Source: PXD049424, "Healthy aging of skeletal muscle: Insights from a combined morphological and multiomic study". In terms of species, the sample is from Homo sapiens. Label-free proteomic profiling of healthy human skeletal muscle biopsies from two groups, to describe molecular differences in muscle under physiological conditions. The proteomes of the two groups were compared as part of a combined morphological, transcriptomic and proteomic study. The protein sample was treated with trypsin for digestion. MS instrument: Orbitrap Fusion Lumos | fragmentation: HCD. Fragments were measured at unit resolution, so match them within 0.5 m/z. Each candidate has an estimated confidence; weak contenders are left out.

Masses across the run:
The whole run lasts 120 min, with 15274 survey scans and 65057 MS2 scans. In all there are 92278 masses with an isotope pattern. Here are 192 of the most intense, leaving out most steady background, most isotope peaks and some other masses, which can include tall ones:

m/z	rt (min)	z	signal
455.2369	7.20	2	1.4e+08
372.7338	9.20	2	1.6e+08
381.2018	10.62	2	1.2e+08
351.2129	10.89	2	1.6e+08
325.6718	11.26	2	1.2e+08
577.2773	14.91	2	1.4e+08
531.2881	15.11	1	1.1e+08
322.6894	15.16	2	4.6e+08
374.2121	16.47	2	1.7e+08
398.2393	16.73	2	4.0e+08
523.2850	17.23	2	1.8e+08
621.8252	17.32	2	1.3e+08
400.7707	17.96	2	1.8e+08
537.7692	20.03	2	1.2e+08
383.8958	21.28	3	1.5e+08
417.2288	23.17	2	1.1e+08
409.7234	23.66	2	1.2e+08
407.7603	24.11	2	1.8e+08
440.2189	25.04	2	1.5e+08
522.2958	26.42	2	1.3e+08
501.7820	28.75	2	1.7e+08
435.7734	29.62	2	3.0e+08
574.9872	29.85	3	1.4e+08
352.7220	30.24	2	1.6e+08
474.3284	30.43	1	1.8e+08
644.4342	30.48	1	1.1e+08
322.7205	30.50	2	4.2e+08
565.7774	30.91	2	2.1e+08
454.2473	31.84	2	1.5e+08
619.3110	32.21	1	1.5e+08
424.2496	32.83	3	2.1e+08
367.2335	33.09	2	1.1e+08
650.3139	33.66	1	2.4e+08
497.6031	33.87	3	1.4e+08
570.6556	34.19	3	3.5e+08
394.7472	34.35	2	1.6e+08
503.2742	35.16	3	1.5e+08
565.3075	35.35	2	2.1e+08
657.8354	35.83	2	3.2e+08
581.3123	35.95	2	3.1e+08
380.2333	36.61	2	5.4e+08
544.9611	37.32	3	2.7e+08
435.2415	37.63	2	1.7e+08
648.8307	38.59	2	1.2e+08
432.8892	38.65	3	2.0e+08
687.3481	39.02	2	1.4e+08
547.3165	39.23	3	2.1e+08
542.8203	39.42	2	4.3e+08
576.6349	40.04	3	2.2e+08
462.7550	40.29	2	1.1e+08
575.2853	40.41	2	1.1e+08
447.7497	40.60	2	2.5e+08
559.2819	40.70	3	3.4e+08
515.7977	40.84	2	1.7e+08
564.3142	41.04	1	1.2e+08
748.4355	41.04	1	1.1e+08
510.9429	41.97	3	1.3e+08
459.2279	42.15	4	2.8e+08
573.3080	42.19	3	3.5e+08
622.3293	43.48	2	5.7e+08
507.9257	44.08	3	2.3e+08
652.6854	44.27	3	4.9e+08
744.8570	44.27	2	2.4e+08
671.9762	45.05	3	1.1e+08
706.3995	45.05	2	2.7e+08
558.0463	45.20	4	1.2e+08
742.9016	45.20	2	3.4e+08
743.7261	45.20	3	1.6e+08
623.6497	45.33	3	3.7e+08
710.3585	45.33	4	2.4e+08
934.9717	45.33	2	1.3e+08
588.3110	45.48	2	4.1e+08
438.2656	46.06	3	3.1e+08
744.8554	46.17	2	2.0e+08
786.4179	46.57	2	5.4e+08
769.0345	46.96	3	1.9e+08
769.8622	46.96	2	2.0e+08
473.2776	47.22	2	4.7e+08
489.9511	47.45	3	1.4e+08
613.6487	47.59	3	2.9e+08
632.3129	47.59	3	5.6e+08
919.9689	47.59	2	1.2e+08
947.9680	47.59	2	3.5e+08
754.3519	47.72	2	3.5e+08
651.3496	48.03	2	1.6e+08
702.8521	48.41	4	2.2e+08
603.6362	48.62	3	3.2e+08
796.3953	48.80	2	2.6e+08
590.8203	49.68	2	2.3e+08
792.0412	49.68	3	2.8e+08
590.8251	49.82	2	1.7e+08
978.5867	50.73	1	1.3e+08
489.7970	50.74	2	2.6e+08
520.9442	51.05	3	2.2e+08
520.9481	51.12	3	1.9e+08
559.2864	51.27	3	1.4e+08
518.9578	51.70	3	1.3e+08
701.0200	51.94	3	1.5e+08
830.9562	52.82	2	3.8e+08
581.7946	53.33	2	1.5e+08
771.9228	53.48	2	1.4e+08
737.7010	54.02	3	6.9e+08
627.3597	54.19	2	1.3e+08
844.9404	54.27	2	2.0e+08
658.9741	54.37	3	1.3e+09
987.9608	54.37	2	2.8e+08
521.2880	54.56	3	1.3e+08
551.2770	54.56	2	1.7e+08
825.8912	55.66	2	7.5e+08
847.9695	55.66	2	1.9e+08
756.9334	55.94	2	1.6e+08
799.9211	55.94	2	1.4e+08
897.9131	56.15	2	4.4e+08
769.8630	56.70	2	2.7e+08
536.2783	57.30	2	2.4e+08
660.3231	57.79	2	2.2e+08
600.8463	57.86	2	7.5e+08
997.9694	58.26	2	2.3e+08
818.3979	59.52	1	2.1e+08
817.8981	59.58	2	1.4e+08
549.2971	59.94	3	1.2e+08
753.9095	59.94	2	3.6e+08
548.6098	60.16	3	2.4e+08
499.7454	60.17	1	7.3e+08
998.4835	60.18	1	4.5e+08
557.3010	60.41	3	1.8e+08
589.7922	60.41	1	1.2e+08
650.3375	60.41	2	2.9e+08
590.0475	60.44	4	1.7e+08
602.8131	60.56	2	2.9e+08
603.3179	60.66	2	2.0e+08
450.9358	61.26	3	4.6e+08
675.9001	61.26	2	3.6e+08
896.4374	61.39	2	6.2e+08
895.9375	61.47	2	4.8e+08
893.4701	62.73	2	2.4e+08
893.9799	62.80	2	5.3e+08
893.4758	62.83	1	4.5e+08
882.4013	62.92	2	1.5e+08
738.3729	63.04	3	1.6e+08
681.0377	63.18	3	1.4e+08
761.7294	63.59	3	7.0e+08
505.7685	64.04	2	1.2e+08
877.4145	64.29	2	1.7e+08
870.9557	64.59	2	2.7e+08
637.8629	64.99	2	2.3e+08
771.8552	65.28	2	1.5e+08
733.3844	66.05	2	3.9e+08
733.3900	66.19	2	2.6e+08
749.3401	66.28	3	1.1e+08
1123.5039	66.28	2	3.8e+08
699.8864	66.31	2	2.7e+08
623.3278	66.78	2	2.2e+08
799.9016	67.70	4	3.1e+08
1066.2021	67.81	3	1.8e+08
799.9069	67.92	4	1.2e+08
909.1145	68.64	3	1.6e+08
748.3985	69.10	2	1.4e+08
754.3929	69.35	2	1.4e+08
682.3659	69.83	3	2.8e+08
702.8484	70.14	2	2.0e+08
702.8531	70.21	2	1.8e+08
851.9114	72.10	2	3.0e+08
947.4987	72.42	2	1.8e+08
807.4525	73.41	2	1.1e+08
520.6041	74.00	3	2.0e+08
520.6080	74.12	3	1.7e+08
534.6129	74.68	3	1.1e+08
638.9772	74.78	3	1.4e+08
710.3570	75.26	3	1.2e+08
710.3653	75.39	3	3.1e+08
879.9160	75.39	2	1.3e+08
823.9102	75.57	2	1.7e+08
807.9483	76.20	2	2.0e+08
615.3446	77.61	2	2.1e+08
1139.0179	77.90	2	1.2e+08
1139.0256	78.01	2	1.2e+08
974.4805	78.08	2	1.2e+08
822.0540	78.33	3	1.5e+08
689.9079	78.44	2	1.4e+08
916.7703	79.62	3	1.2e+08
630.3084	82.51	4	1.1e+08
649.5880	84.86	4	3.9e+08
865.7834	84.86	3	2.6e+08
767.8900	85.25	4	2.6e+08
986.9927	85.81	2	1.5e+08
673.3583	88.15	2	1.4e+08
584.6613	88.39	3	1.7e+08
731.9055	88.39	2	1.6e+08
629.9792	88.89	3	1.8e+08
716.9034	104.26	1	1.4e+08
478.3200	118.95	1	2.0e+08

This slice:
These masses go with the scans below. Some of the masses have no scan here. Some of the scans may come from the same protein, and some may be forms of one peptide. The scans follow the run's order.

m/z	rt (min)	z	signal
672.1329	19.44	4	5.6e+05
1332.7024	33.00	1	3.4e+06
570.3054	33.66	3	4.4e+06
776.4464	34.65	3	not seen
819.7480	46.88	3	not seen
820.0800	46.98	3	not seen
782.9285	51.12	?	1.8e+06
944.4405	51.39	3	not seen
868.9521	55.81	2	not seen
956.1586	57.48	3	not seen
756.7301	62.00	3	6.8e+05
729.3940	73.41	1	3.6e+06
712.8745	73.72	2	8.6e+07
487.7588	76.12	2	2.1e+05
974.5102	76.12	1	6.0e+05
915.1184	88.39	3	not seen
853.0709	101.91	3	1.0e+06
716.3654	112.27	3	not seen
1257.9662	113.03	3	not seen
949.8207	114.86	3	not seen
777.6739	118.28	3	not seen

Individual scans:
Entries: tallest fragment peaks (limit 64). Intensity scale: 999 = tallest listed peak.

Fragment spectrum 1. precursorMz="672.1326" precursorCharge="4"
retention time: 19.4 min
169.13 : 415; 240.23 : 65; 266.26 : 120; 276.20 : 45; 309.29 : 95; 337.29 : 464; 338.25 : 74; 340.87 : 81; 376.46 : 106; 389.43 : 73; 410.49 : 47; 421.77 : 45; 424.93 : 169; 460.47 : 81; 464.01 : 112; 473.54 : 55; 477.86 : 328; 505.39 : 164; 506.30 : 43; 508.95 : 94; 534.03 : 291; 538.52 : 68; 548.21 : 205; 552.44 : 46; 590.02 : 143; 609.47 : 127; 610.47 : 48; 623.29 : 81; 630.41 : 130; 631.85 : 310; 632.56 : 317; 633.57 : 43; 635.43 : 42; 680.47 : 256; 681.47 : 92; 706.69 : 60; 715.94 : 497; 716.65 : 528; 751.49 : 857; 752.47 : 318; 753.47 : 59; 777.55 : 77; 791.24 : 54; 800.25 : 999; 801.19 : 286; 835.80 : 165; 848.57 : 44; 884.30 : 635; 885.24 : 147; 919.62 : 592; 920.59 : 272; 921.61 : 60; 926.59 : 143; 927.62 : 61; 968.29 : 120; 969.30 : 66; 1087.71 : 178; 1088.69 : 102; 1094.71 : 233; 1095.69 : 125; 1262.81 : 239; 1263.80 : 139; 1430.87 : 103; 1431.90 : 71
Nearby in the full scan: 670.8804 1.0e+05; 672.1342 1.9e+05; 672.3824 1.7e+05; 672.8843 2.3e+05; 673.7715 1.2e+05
Proposed sequence: KPVAAAAAAPAPAPAPAPAPAPAKPKEEK (99%)
From: Myosin light chain 1/3, skeletal muscle isoform (MYL1, P05976)
Peak identities: y2 +EK (276.20), y5 +PKE (630.41), y8 +PAK (926.59), y8++ (464.01), y10 +PA (1094.71), y10++ (548.21), y12 +PA (1262.81), y12++ (631.85), y14 +PA (1430.87), y14++ (715.94), y14+++ (477.86), y16++ +PA (800.25), y16+++ (534.03), y17++ +A (835.80), y18++ +P (884.30), y18+++ (590.02), y20++ +PA (968.29), b6 (538.52), b7 +A (609.47), b8 +A (680.47), b8++ (340.87), b9++ +A (376.46), b10 +P (848.57), b10++ (424.93), b11++ +A (460.47), b12++ +P (508.95), b13 +A (1087.71), y16-H2O++ (791.24), b9 or y15++ (751.49), b11 or y19++ (919.62), b7 iso1 (610.47), b8 iso1 (681.47), y8 iso1 (927.62), b13 iso1 (1088.69), y10 iso1 (1095.69), y12 iso1 (1263.80), y14 iso1 (1431.90)

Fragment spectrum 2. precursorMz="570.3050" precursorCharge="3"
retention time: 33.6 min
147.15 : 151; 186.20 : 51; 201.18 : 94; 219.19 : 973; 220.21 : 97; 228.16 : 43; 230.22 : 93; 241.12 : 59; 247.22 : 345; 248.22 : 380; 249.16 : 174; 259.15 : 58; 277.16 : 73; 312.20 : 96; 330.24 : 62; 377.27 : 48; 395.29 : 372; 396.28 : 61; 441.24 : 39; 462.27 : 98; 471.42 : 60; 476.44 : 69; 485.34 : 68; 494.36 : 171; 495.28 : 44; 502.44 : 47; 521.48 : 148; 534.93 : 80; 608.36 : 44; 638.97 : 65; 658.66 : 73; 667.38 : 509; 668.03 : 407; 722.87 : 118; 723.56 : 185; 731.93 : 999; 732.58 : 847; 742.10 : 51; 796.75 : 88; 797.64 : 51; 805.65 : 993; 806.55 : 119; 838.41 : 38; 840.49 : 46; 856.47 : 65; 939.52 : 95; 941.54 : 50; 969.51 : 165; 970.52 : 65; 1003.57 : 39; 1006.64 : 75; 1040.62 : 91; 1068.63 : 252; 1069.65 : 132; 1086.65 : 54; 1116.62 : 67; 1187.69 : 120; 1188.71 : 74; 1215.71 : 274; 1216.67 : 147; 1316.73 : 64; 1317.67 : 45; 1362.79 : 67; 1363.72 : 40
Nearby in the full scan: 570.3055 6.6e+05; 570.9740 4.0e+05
Proposed sequence: VFEGNRPTNSIVFTK (99%)
From: Glucose-6-phosphate isomerase (GPI, P06744)
Peak identities: y1 +K (147.15), y2 +T (248.22), y3 +F (395.29), y4 +V (494.36), y9 (1006.64), y11++ +NR (638.97), y12++ +G (667.38), y14++ +FE (805.65), b2 +VF (247.22), b11 (1215.71), b11++ (608.36), y2-H2O (230.22), y3-H2O (377.27), y12-NH3 (1316.73), a2 (219.19), a11 (1187.69), y3 iso1 (396.28), y4 iso1 (495.28), b11 iso1 (1216.67), y12-NH3 iso1 (1317.67)

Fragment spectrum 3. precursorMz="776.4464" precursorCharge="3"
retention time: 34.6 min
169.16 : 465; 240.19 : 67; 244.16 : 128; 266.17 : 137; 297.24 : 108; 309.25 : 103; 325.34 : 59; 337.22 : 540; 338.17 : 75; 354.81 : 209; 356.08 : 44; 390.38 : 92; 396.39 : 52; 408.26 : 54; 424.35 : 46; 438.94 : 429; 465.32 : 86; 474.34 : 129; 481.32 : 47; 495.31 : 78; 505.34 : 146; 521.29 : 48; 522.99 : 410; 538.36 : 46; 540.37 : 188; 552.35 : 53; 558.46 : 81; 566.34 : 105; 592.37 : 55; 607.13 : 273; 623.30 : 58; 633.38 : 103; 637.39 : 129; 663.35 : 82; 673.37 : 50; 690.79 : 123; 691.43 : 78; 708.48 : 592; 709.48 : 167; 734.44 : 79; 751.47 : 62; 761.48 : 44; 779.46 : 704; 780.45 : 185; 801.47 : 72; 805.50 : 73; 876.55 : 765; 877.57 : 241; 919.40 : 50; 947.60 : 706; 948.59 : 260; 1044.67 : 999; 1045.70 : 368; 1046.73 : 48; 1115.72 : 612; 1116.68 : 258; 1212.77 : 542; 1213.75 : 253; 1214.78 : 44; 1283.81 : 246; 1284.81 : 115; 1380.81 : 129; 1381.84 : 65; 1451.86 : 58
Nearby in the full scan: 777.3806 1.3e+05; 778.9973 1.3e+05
Proposed sequence: [Formyl]-KPVAAAAAAPAPAPAPAPAPAPAKPK (40%); or K[Formyl]PVAAAAAAPAPAPAPAPAPAPAKPK (15%)
From: Myosin light chain 1/3, skeletal muscle isoform (MYL1, P05976), if the peptide is right
Peak identities, taking the likeliest candidate: y2 +PK (244.16), y5 +PAK (540.37), b4 (424.35), b5 +A (495.31), b6 +A (566.34), b7 +A (637.39), a3 (325.34), a4 (396.39), a6 (538.36), a9 (751.47), b8++ or y7++ (354.81), b9++ or y8++ (390.38), b10++ or y9++ (438.94), b11++ or y10++ (474.34), b12++ or y11++ (522.99), b13++ or y12++ (558.46), y13++ or b14++ (607.13), b15-H2O++ or y14-H2O++ (633.38), b16++ or y15++ (690.79), y7 or b8 (708.48), b9 or y8 (779.46), y9 or b10 (876.55), y10 or b11 (947.60), y11 or b12 (1044.67), y12 or b13 (1115.72), y13 or b14 (1212.77), y14 or b15 (1283.81), y15 or b16 (1380.81)

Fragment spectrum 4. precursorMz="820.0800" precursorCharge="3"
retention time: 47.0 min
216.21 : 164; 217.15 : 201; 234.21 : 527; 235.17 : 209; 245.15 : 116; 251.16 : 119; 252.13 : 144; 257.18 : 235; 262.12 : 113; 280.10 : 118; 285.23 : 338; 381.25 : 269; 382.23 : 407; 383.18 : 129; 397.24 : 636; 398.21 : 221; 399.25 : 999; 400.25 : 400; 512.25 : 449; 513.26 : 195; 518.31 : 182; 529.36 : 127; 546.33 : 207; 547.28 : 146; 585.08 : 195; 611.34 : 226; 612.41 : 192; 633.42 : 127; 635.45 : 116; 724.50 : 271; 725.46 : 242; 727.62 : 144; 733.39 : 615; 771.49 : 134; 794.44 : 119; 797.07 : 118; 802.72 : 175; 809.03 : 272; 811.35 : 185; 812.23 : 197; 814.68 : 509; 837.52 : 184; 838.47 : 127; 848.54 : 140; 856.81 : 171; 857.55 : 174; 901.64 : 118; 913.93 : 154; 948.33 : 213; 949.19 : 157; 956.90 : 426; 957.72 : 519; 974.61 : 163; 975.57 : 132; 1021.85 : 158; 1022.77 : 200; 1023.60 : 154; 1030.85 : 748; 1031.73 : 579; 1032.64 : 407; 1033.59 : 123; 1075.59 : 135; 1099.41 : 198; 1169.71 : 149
Proposed sequence: FNHFSLTLN[Deamidated]TNHGHILVDYSK (55%); or FNHFSLTLNTN[Deamidated]HGHILVDYSK (10%)
From: Glucose-6-phosphate isomerase (GPI, P06744), if the peptide is right
Peak identities, taking the likeliest candidate: y2 +SK (234.21), y3 +Y (397.24), y4 +D (512.25), y5 +V (611.34), y6 +L (724.50), y7 +I (837.52), y8 +H (974.61), y10++ +HG (585.08), y17++ (956.90), y18++ +F (1030.85), y19++ +H (1099.41), y19+++ (733.39), b2 +FN (262.12), b3 +H (399.25), b4 +F (546.33), b9 (1075.59), b14++ (811.35), y2-H2O (216.21), y2-NH3 (217.15), b2-NH3 (245.15), b3-H2O (381.25), b3-NH3 (382.23), a4 (518.31), b20+++ or y20+++ (771.49), b3-NH3 iso1 (383.18), y3 iso1 (398.21), y4 iso1 (513.26), y7 iso1 (838.47)

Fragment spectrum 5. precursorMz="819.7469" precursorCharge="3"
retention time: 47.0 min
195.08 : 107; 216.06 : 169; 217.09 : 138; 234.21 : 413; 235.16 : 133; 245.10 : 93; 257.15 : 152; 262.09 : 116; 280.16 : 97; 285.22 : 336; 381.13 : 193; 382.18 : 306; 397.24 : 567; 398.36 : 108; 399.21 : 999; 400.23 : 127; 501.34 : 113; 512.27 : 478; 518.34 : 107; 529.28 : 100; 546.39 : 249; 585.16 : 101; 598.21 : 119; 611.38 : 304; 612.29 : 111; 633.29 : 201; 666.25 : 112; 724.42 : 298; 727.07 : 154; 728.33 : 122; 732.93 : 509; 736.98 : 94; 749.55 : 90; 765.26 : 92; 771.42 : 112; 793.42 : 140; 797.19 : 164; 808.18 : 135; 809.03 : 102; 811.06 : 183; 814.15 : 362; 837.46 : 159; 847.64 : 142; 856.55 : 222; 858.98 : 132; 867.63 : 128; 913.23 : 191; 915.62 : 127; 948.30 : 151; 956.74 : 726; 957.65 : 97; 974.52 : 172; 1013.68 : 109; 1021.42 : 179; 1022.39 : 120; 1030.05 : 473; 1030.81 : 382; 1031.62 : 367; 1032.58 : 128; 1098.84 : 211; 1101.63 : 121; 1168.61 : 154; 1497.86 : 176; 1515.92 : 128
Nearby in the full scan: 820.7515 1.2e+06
Proposed sequence: FNHFSLTLNTNHGHILVDYSK (99%)
From: Glucose-6-phosphate isomerase (GPI, P06744)
Peak identities: y2 +SK (234.21), y3 +Y (397.24), y4 +D (512.27), y5 +V (611.38), y6 +L (724.42), y7 +I (837.46), y8 +H (974.52), y9 +G (1031.62), y10 +H (1168.61), y10++ (585.16), y13 +NTN (1497.86), y13++ (749.55), y15++ +TL (856.55), y16++ +L (913.23), y17++ +S (956.74), y18++ +F (1030.05), y19++ +H (1098.84), y19+++ (732.93), b2 +FN (262.09), b3 +H (399.21), b4 +F (546.39), b5 +S (633.29), b14++ (811.06), b15++ +I (867.63), b2-NH3 (245.10), b3-H2O (381.13), b3-NH3 (382.18), b4-NH3 (529.28), b6-H2O (728.33), y15-H2O++ or b7 (847.64), prec-H2O+++ (814.15), y3 iso1 (398.36), b3 iso1 (400.23), y5 iso1 (612.29), y9 iso1 (1032.58)

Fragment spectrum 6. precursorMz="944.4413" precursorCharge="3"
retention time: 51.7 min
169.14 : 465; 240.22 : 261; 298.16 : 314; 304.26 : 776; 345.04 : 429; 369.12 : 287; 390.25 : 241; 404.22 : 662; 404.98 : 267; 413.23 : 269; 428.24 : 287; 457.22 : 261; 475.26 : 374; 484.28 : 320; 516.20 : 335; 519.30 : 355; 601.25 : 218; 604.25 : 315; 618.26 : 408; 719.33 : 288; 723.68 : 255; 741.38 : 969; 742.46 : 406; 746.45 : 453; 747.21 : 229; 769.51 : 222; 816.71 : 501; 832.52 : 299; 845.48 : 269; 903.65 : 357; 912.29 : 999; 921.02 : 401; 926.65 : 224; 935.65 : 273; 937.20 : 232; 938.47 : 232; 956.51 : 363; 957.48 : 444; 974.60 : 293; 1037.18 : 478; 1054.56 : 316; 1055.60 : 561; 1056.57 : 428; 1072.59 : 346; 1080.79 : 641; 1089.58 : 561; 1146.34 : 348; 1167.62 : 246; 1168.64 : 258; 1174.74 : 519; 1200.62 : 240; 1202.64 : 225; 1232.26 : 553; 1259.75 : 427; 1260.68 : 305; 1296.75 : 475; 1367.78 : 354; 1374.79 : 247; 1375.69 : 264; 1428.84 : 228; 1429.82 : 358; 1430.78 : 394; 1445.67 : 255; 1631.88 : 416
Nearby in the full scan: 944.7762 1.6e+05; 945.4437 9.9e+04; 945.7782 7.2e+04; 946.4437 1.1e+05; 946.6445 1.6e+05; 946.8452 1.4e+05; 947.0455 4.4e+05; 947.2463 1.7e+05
Proposed sequence: APAEDGMSAELQGEAN[Deamidated]GLDEVKVESQR (95%)
From: Smoothelin-like protein 1 (SMTNL1, A8MU46)
Peak identities: y3 +SQR (390.25), y4 +E (519.30), y5 +V (618.26), y6 +K (746.45), y7 +V (845.48), y8 +E (974.60), y9 +D (1089.58), y10 +L (1202.64), y11 +G (1259.75), y12 +N[Deamidated] (1374.79), y13 +A (1445.67), y13++ (723.68), y15 +GE (1631.88), y15++ (816.71), y17++ +LQ (937.20), y19++ +AE (1037.18), y20++ +S (1080.79), y21++ +M (1146.34), y22++ +G (1174.74), y23++ +D (1232.26), y24++ +E (1296.75), b2 +AP (169.14), b3 +A (240.22), b4 +E (369.12), b5 +D (484.28), b11 (1072.59), b12 +Q (1200.62), y5-NH3 or b12++ (601.25), prec-H2O+++ (938.47), y11 iso1 (1260.68), y12 iso1 (1375.69)

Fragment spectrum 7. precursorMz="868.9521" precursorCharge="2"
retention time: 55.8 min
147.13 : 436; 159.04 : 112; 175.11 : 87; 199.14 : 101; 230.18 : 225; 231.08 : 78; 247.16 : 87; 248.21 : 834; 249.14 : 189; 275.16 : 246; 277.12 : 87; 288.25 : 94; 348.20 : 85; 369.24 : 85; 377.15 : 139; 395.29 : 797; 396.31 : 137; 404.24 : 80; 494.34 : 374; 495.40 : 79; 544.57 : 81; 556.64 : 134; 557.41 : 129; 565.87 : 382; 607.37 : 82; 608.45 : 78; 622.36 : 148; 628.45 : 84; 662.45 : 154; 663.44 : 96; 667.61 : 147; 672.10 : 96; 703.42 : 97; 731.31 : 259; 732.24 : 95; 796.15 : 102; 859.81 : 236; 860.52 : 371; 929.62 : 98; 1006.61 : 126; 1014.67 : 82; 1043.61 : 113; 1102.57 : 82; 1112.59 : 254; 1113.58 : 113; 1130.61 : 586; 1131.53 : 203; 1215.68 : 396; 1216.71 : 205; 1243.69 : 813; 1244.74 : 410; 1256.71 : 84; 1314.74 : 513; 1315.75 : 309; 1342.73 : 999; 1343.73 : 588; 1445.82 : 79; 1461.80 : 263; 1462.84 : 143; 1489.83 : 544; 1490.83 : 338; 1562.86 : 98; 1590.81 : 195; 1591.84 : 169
Against scan 2, this peptide measures about 28.00 Da heavier. Recurring here: scan 2's y1, y2, y3, y4, y9 and y12++. Moved by the same mass, divided by the ion's charge: that scan's b2 to 275.16, b11 to 1243.69, b11++ to 622.36.
Proposed sequence: [Formyl]-VFEGNRPTNSIVFTK (75%)
From: Glucose-6-phosphate isomerase (GPI, P06744), if the peptide is right
Peak identities: y1 +K (147.13), y2 +T (248.21), y3 +F (395.29), y4 +V (494.34), y5 +I (607.37), y9 (1006.61), y12++ +GNR (667.61), y13 +E (1462.84), b2 +[Formyl]-VF (275.16), b3 +E (404.24), b6 +GNR (731.31), b8 +PT (929.62), b9 +N (1043.61), b10 +S (1130.61), b10++ (565.87), b11 +I (1243.69), b11++ (622.36), b12 +V (1342.73), b12++ (672.10), b13 +F (1489.83), b14 +T (1590.81), b14++ (796.15), y2-H2O (230.18), y13-NH3 (1445.82), b10-H2O (1112.59), a2 (247.16), a6 (703.42), a10 (1102.57), a13 (1461.80), a14 (1562.86), prec-H2O++ (859.81), y3 iso1 (396.31), y4 iso1 (495.40), b6 iso1 (732.24), b10 iso1 (1131.53), b11 iso1 (1244.74), b12 iso1 (1343.73), b13 iso1 (1490.83)

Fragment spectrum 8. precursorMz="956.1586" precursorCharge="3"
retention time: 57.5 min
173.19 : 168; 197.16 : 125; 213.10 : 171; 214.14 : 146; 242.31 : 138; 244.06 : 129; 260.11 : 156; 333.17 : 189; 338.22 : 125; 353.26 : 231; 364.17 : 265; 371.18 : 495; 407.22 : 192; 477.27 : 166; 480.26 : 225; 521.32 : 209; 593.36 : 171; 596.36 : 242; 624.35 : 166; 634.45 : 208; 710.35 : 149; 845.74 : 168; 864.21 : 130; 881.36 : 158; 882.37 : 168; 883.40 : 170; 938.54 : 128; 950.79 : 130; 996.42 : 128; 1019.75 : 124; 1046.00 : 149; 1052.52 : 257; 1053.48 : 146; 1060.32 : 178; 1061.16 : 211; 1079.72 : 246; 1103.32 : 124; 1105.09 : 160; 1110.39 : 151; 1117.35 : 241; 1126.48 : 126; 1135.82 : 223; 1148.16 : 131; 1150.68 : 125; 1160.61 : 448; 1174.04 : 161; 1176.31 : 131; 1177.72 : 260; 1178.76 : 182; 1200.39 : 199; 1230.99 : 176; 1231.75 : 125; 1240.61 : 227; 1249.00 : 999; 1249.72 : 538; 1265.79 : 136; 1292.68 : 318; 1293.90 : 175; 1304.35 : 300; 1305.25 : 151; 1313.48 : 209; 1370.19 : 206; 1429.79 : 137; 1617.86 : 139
Proposed sequence: KIEPELD[Dehydrated]GSAQVTSHDASTNGLINFIK (50%); or KIEPELDGS[Dehydrated]AQVTSHDASTNGLINFIK (35%)
From: Glucose-6-phosphate isomerase (GPI, P06744)
Peak identities, taking the likeliest candidate: y2 +IK (260.11), y3 +F (407.22), y4 +N (521.32), y5 +I (634.45), y9 (1019.75), y11 +AS (1177.72), y12 +D (1292.68), y13 +H (1429.79), y15 +TS (1617.86), y22++ (1135.82), y23++ +E (1200.39), y24++ +P (1249.00), y25++ +E (1313.48), b3 +KIE (371.18), b6 +PEL (710.35), b11 (1150.68), b12 +V (1249.72), b16++ (845.74), b17++ +A (881.36), b22++ (1117.35), b23++ +I (1174.04), b24++ +N (1230.99), b25++ +F (1304.35), y11-NH3 (1160.61), b3-H2O (353.26), b2 or y2-H2O (242.31), y11 iso1 (1178.76)

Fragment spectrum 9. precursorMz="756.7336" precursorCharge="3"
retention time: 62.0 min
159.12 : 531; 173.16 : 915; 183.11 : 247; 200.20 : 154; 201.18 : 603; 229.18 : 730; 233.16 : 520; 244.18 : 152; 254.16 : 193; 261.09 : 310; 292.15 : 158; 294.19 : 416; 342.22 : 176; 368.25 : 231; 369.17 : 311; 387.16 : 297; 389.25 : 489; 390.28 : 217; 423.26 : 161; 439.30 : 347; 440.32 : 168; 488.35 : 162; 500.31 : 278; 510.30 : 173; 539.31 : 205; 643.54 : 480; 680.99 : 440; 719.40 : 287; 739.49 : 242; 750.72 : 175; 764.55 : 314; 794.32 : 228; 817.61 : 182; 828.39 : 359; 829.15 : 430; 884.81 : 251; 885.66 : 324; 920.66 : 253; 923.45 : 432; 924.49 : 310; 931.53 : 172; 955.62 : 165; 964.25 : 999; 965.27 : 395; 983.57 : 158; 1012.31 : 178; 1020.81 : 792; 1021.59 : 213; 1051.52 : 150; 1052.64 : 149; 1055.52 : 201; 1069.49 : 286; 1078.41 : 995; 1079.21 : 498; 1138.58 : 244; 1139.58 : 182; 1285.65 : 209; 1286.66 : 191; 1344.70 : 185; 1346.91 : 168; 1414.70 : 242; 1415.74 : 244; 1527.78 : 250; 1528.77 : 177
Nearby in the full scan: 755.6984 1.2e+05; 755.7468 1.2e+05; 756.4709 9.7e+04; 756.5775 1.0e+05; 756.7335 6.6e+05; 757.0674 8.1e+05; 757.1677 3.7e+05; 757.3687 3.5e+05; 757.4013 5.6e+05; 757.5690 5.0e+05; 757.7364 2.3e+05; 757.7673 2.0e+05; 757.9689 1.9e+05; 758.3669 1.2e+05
Proposed sequence: IDLSAIKIEFSKEQQDEFK (99%)
From: Myosin light chain 1/3, skeletal muscle isoform (MYL1, P05976)
Peak identities: y2 +FK (294.19), y3 +E (423.26), y6 +QQD (794.32), y7 +E (923.45), y8 +K (1051.52), y9 +S (1138.58), y10 +F (1285.65), y10++ (643.54), y11 +E (1414.70), y12 +I (1527.78), y12++ (764.55), y12+++ (510.30), y13++ +K (828.39), y14++ +I (884.81), y15++ +A (920.66), y16++ +S (964.25), y17++ +L (1020.81), y17+++ (680.99), y18++ +D (1078.41), y18+++ (719.40), b2 +ID (229.18), b3 +L (342.22), b5 +SA (500.31), b9 (983.57), a2 (201.18), prec-H2O+++ (750.72), y7 iso1 (924.49), y9 iso1 (1139.58), y10 iso1 (1286.66), y11 iso1 (1415.74), y12 iso1 (1528.77)

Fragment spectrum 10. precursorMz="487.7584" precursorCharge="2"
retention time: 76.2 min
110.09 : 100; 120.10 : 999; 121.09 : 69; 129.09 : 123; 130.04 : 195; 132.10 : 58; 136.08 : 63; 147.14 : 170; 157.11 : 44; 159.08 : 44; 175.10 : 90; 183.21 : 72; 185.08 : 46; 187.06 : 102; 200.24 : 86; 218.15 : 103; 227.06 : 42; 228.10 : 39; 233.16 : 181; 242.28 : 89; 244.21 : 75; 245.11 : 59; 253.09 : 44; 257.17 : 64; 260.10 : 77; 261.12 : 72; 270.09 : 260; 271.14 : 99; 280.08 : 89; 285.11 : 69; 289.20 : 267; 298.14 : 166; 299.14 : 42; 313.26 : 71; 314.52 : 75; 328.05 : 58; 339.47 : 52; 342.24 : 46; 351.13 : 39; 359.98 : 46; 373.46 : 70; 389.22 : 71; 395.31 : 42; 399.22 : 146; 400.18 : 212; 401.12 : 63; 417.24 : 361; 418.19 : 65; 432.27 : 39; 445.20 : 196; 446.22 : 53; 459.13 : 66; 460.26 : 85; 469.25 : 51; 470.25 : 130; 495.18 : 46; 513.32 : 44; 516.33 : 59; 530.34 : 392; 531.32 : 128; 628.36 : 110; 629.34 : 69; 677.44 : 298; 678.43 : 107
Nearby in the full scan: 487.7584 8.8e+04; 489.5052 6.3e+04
Proposed sequence: E[Dehydrated]WFLQAAK (90%)
From: Glucose-6-phosphate isomerase (GPI, P06744)
Peak identities: y1 +K (147.14), y2 +A (218.15), y3 +A (289.20), y5 +LQ (530.34), y6 +F (677.44), y7++ +W (432.27), b2 +E[Dehydrated]W (298.14), b3 +F (445.20), y1-H2O (129.09), y4-H2O (399.22), y5-NH3 (513.32), b2-H2O (280.08), a2 (270.09), y4 or a3 (417.24), immonium F (120.10), immonium W (159.08), b3 iso1 (446.22), y5 iso1 (531.32), y6 iso1 (678.43)

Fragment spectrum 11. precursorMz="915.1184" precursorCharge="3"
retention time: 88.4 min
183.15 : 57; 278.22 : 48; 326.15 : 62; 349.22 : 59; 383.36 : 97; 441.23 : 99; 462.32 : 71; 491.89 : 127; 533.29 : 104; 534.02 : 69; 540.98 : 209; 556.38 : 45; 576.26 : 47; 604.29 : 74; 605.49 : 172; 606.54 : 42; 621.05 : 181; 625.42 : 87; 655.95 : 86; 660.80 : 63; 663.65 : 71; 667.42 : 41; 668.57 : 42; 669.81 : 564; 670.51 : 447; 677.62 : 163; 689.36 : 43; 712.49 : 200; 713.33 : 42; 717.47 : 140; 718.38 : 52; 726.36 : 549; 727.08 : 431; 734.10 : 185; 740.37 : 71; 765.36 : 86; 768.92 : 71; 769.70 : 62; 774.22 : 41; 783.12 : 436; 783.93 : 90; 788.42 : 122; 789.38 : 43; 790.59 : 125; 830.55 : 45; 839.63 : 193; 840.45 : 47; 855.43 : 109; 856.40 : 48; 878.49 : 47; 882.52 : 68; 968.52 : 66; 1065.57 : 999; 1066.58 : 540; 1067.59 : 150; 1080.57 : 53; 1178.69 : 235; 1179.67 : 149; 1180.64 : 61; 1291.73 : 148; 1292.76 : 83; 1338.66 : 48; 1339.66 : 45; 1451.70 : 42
Proposed sequence: no peptide assigned

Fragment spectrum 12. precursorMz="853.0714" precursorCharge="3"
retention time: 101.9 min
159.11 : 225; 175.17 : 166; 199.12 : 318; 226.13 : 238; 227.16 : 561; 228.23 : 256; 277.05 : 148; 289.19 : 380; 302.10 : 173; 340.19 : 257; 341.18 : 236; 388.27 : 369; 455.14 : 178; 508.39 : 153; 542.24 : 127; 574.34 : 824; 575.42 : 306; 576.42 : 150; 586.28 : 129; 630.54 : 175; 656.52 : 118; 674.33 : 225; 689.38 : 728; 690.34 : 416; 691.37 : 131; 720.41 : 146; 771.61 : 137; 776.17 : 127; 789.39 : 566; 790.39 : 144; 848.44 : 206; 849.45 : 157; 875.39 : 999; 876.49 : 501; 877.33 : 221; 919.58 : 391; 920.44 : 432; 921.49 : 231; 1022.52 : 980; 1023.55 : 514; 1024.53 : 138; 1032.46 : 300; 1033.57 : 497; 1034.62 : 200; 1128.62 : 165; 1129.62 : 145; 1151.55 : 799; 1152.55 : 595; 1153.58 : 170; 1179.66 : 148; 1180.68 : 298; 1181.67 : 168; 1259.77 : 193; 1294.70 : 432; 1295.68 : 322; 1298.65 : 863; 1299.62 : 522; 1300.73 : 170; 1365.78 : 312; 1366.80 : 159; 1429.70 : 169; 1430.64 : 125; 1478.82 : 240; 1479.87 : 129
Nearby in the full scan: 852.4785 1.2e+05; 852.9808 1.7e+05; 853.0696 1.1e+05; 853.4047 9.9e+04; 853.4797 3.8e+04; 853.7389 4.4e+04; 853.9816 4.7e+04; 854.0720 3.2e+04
Proposed sequence: VKEFGIDPQNMFEFWDWVGGR (99%)
From: Glucose-6-phosphate isomerase (GPI, P06744)
Peak identities: y1 +R (175.17), y3 +GG (289.19), y4 +V (388.27), y5 +W (574.34), y6 +D (689.38), y7 +W (875.39), y8 +F (1022.52), y9 +E (1151.55), y10 +F (1298.65), y11 +M (1429.70), b6 (674.33), b7 +D (789.39), b10 +PQN (1128.62), b11 +M (1259.77), b11++ (630.54), b3-NH3 (340.19), immonium W (159.11), y5 iso1 (575.42), y6 iso1 (690.34), b7 iso1 (790.39), y7 iso1 (876.49), y8 iso1 (1023.55), b10 iso1 (1129.62), y9 iso1 (1152.55), y10 iso1 (1299.62), y11 iso1 (1430.64)

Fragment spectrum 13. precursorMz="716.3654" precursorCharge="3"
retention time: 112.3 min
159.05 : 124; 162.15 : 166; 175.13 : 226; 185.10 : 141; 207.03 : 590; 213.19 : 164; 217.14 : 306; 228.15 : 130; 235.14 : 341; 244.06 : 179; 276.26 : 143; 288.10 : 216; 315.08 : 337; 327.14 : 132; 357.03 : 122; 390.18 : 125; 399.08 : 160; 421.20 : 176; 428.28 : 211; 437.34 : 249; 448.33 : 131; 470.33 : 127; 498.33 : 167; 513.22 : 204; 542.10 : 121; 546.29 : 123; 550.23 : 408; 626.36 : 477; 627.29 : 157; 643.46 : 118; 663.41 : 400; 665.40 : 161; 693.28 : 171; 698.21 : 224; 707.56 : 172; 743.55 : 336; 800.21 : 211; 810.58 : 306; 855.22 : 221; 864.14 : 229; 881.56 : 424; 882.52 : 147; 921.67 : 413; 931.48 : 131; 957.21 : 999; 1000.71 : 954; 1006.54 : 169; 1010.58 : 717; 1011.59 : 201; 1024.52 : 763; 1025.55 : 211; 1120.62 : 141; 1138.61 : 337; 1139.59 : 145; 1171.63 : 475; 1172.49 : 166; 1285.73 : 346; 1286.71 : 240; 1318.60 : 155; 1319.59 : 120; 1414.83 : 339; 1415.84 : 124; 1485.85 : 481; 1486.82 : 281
Proposed sequence: FSADQIAEFKEAFLLFDR (99%)
From: a variant or close relative of Myosin light chain 1/3, skeletal muscle isoform (MYL1, P05976)
Peak identities: y1 +R (175.13), y3 +FD (437.34), y4 +L (550.23), y5 +L (663.41), y6 +F (810.58), y7 +A (881.56), y8 +E (1010.58), y9 +K (1138.61), y10 +F (1285.73), y10++ (643.46), y11 +E (1414.83), y12 +A (1485.85), y12++ (743.55), y13++ +I (800.21), y14++ +Q (864.14), y15++ +D (921.67), y16++ +A (957.21), y17++ +S (1000.71), b2 +FS (235.14), b4 +AD (421.20), b2-H2O (217.14), b3-H2O (288.10), a2 (207.03), y9-H2O or b10-NH3 (1120.62), y7 iso1 (882.52), y8 iso1 (1011.59), y9 iso1 (1139.59), y10 iso1 (1286.71), y11 iso1 (1415.84), y12 iso1 (1486.82)

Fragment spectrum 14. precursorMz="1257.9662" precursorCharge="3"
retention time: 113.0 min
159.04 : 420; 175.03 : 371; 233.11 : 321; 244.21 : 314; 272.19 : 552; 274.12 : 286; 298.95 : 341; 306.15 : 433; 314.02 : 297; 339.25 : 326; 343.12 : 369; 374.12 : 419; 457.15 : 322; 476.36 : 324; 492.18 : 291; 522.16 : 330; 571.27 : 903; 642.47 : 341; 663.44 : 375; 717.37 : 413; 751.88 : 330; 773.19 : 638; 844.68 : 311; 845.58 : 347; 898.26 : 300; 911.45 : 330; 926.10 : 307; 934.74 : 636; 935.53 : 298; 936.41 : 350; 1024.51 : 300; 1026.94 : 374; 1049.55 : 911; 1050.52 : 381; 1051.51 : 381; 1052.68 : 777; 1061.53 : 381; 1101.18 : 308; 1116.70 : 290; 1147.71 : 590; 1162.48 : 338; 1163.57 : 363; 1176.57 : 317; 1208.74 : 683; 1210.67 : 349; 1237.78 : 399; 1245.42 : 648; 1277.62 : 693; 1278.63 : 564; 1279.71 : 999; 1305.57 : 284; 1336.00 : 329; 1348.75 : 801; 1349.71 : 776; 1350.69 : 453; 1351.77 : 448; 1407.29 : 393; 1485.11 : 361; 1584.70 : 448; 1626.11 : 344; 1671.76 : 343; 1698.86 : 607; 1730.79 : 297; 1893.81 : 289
Proposed sequence: no peptide assigned

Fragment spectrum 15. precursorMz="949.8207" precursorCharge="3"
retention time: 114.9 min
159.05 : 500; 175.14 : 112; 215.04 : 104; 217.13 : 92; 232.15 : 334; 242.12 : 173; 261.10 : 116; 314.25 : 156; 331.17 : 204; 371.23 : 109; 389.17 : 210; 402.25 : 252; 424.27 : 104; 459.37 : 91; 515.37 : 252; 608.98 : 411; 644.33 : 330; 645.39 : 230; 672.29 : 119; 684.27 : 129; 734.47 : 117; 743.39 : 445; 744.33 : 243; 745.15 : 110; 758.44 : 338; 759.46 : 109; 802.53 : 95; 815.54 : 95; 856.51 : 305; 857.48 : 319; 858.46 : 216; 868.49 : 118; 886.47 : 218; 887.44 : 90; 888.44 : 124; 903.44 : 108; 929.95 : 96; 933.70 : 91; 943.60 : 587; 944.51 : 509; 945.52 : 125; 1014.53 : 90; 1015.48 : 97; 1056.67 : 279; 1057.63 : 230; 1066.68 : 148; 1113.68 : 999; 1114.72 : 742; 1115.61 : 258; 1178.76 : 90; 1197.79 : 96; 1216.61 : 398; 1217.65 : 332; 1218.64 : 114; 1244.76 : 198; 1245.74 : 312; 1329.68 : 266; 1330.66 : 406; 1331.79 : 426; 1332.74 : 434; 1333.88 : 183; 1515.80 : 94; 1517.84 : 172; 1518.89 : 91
Proposed sequence: LQGTHYSVQSDIWSMGLSLVELAVGR with an M+1 precursor (90%)
From: Dual specificity mitogen-activated protein kinase kinase 2 (MAP2K2, P36507)
Peak identities: y1 +R (175.14), y2 +G (232.15), y3 +V (331.17), y4 +A (402.25), y5 +L (515.37), y6 +E (644.33), y7 +V (743.39), y8 +L (856.51), y9 +S (943.60), y10 +L (1056.67), y11 +G (1113.68), y12 +M (1244.76), y13 +S (1331.79), y14 +W (1517.84), b2 +LQ (242.12), b8 (886.47), b9 +Q (1014.53), b11 +SD (1216.61), b11++ (608.98), b12 +I (1329.68), b13 +W (1515.80), b13++ (758.44), y2-NH3 (215.04), y3-NH3 (314.25), b8-H2O (868.49), immonium W (159.05), y7 iso1 (744.33), b8 iso1 (887.44), y10 iso1 (1057.63), y11 iso1 (1114.72), b11 iso1 (1217.65), y13 iso1 (1332.74), y14 iso1 (1518.89)

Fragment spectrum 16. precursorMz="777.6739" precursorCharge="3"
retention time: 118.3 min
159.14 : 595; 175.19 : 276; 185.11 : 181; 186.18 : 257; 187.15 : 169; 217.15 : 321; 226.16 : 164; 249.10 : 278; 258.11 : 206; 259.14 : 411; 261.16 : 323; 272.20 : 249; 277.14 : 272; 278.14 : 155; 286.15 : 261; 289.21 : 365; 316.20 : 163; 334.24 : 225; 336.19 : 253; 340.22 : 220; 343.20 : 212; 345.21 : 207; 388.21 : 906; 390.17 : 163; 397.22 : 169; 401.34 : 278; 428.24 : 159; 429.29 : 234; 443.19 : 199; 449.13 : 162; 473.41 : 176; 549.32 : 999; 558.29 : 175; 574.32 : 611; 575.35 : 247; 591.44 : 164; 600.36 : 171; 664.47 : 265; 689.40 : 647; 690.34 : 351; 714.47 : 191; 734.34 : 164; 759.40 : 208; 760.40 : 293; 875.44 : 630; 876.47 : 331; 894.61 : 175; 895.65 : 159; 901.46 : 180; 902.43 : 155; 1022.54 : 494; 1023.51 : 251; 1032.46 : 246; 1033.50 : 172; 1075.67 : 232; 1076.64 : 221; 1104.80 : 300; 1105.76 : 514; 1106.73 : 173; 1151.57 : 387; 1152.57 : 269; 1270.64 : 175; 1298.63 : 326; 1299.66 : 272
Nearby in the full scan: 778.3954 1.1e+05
Relative to scan 12, this peptide measures about 226.19 Da lighter. Shared peaks include that scan's y3, y4, y5, y6, y7, y8, y9 and y10.
Proposed sequence: EFGIDPQN[Deamidated]MFEFWDWVGGR (50%); or EFGIDPQ[Deamidated]NMFEFWDWVGGR (40%); or EFGIDPQNMFEFWDWVGGR with an M+1 precursor (5%)
From: Glucose-6-phosphate isomerase (GPI, P06744)
Peak identities, taking the likeliest candidate: y1 +R (175.19), y3 +GG (289.21), y4 +V (388.21), y5 +W (574.32), y6 +D (689.40), y6++ (345.21), y7 +W (875.44), y8 +F (1022.54), y9 +E (1151.57), y10 +F (1298.63), b2 +EF (277.14), b3 +G (334.24), y3-NH3 (272.20), b2-H2O (259.14), b3-H2O (316.20), b4-H2O (429.29), a2 (249.10), a7 (759.40), immonium W (159.14), y5 iso1 (575.35), y6 iso1 (690.34), y7 iso1 (876.47), y8 iso1 (1023.51), y9 iso1 (1152.57), y10 iso1 (1299.66)

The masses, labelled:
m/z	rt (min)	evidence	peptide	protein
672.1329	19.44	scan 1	KPVAAAAAAPAPAPAPAPAPAPAKPKEEK	MYL1
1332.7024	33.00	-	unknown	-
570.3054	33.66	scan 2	VFEGNRPTNSIVFTK	GPI
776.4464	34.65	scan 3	[Formyl]-KPVAAAAAAPAPAPAPAPAPAPAKPK (only a guess)	MYL1, if the peptide is right
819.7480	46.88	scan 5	FNHFSLTLNTNHGHILVDYSK	GPI
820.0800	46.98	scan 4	FNHFSLTLN[Deamidated]TNHGHILVDYSK (uncertain)	GPI, if the peptide is right
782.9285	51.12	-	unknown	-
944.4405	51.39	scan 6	APAEDGMSAELQGEAN[Deamidated]GLDEVKVESQR	SMTNL1
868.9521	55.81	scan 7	[Formyl]-VFEGNRPTNSIVFTK (uncertain)	GPI, if the peptide is right
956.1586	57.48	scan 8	KIEPELD[Dehydrated]GSAQVTSHDASTNGLINFIK (site uncertain)	GPI
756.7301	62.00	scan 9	IDLSAIKIEFSKEQQDEFK	MYL1
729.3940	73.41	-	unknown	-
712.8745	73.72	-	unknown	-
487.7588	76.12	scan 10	E[Dehydrated]WFLQAAK	GPI
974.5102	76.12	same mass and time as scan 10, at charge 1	E[Dehydrated]WFLQAAK	GPI
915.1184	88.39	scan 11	unknown	-
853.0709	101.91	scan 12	VKEFGIDPQNMFEFWDWVGGR	GPI
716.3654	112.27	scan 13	FSADQIAEFKEAFLLFDR	a variant or close relative of MYL1
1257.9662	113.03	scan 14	unknown	-
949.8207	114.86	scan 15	LQGTHYSVQSDIWSMGLSLVELAVGR with an M+1 precursor	MAP2K2
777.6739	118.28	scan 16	EFGIDPQN[Deamidated]MFEFWDWVGGR (modification uncertain)	GPI

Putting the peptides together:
- Scans 1, 9 and 13: 3 peptides of Myosin light chain 1/3, skeletal muscle isoform (MYL1, P05976) or of its close relatives. Scan 3 may belong here too.
- Scans 2, 5, 8, 10, 12 and 16: 6 peptides of Glucose-6-phosphate isomerase (GPI, P06744). These scans cover residues 37-57, 227-234, 253-273, 467-481 and 524-550 of its 558 residues. Scans 4 and 7 may belong here too.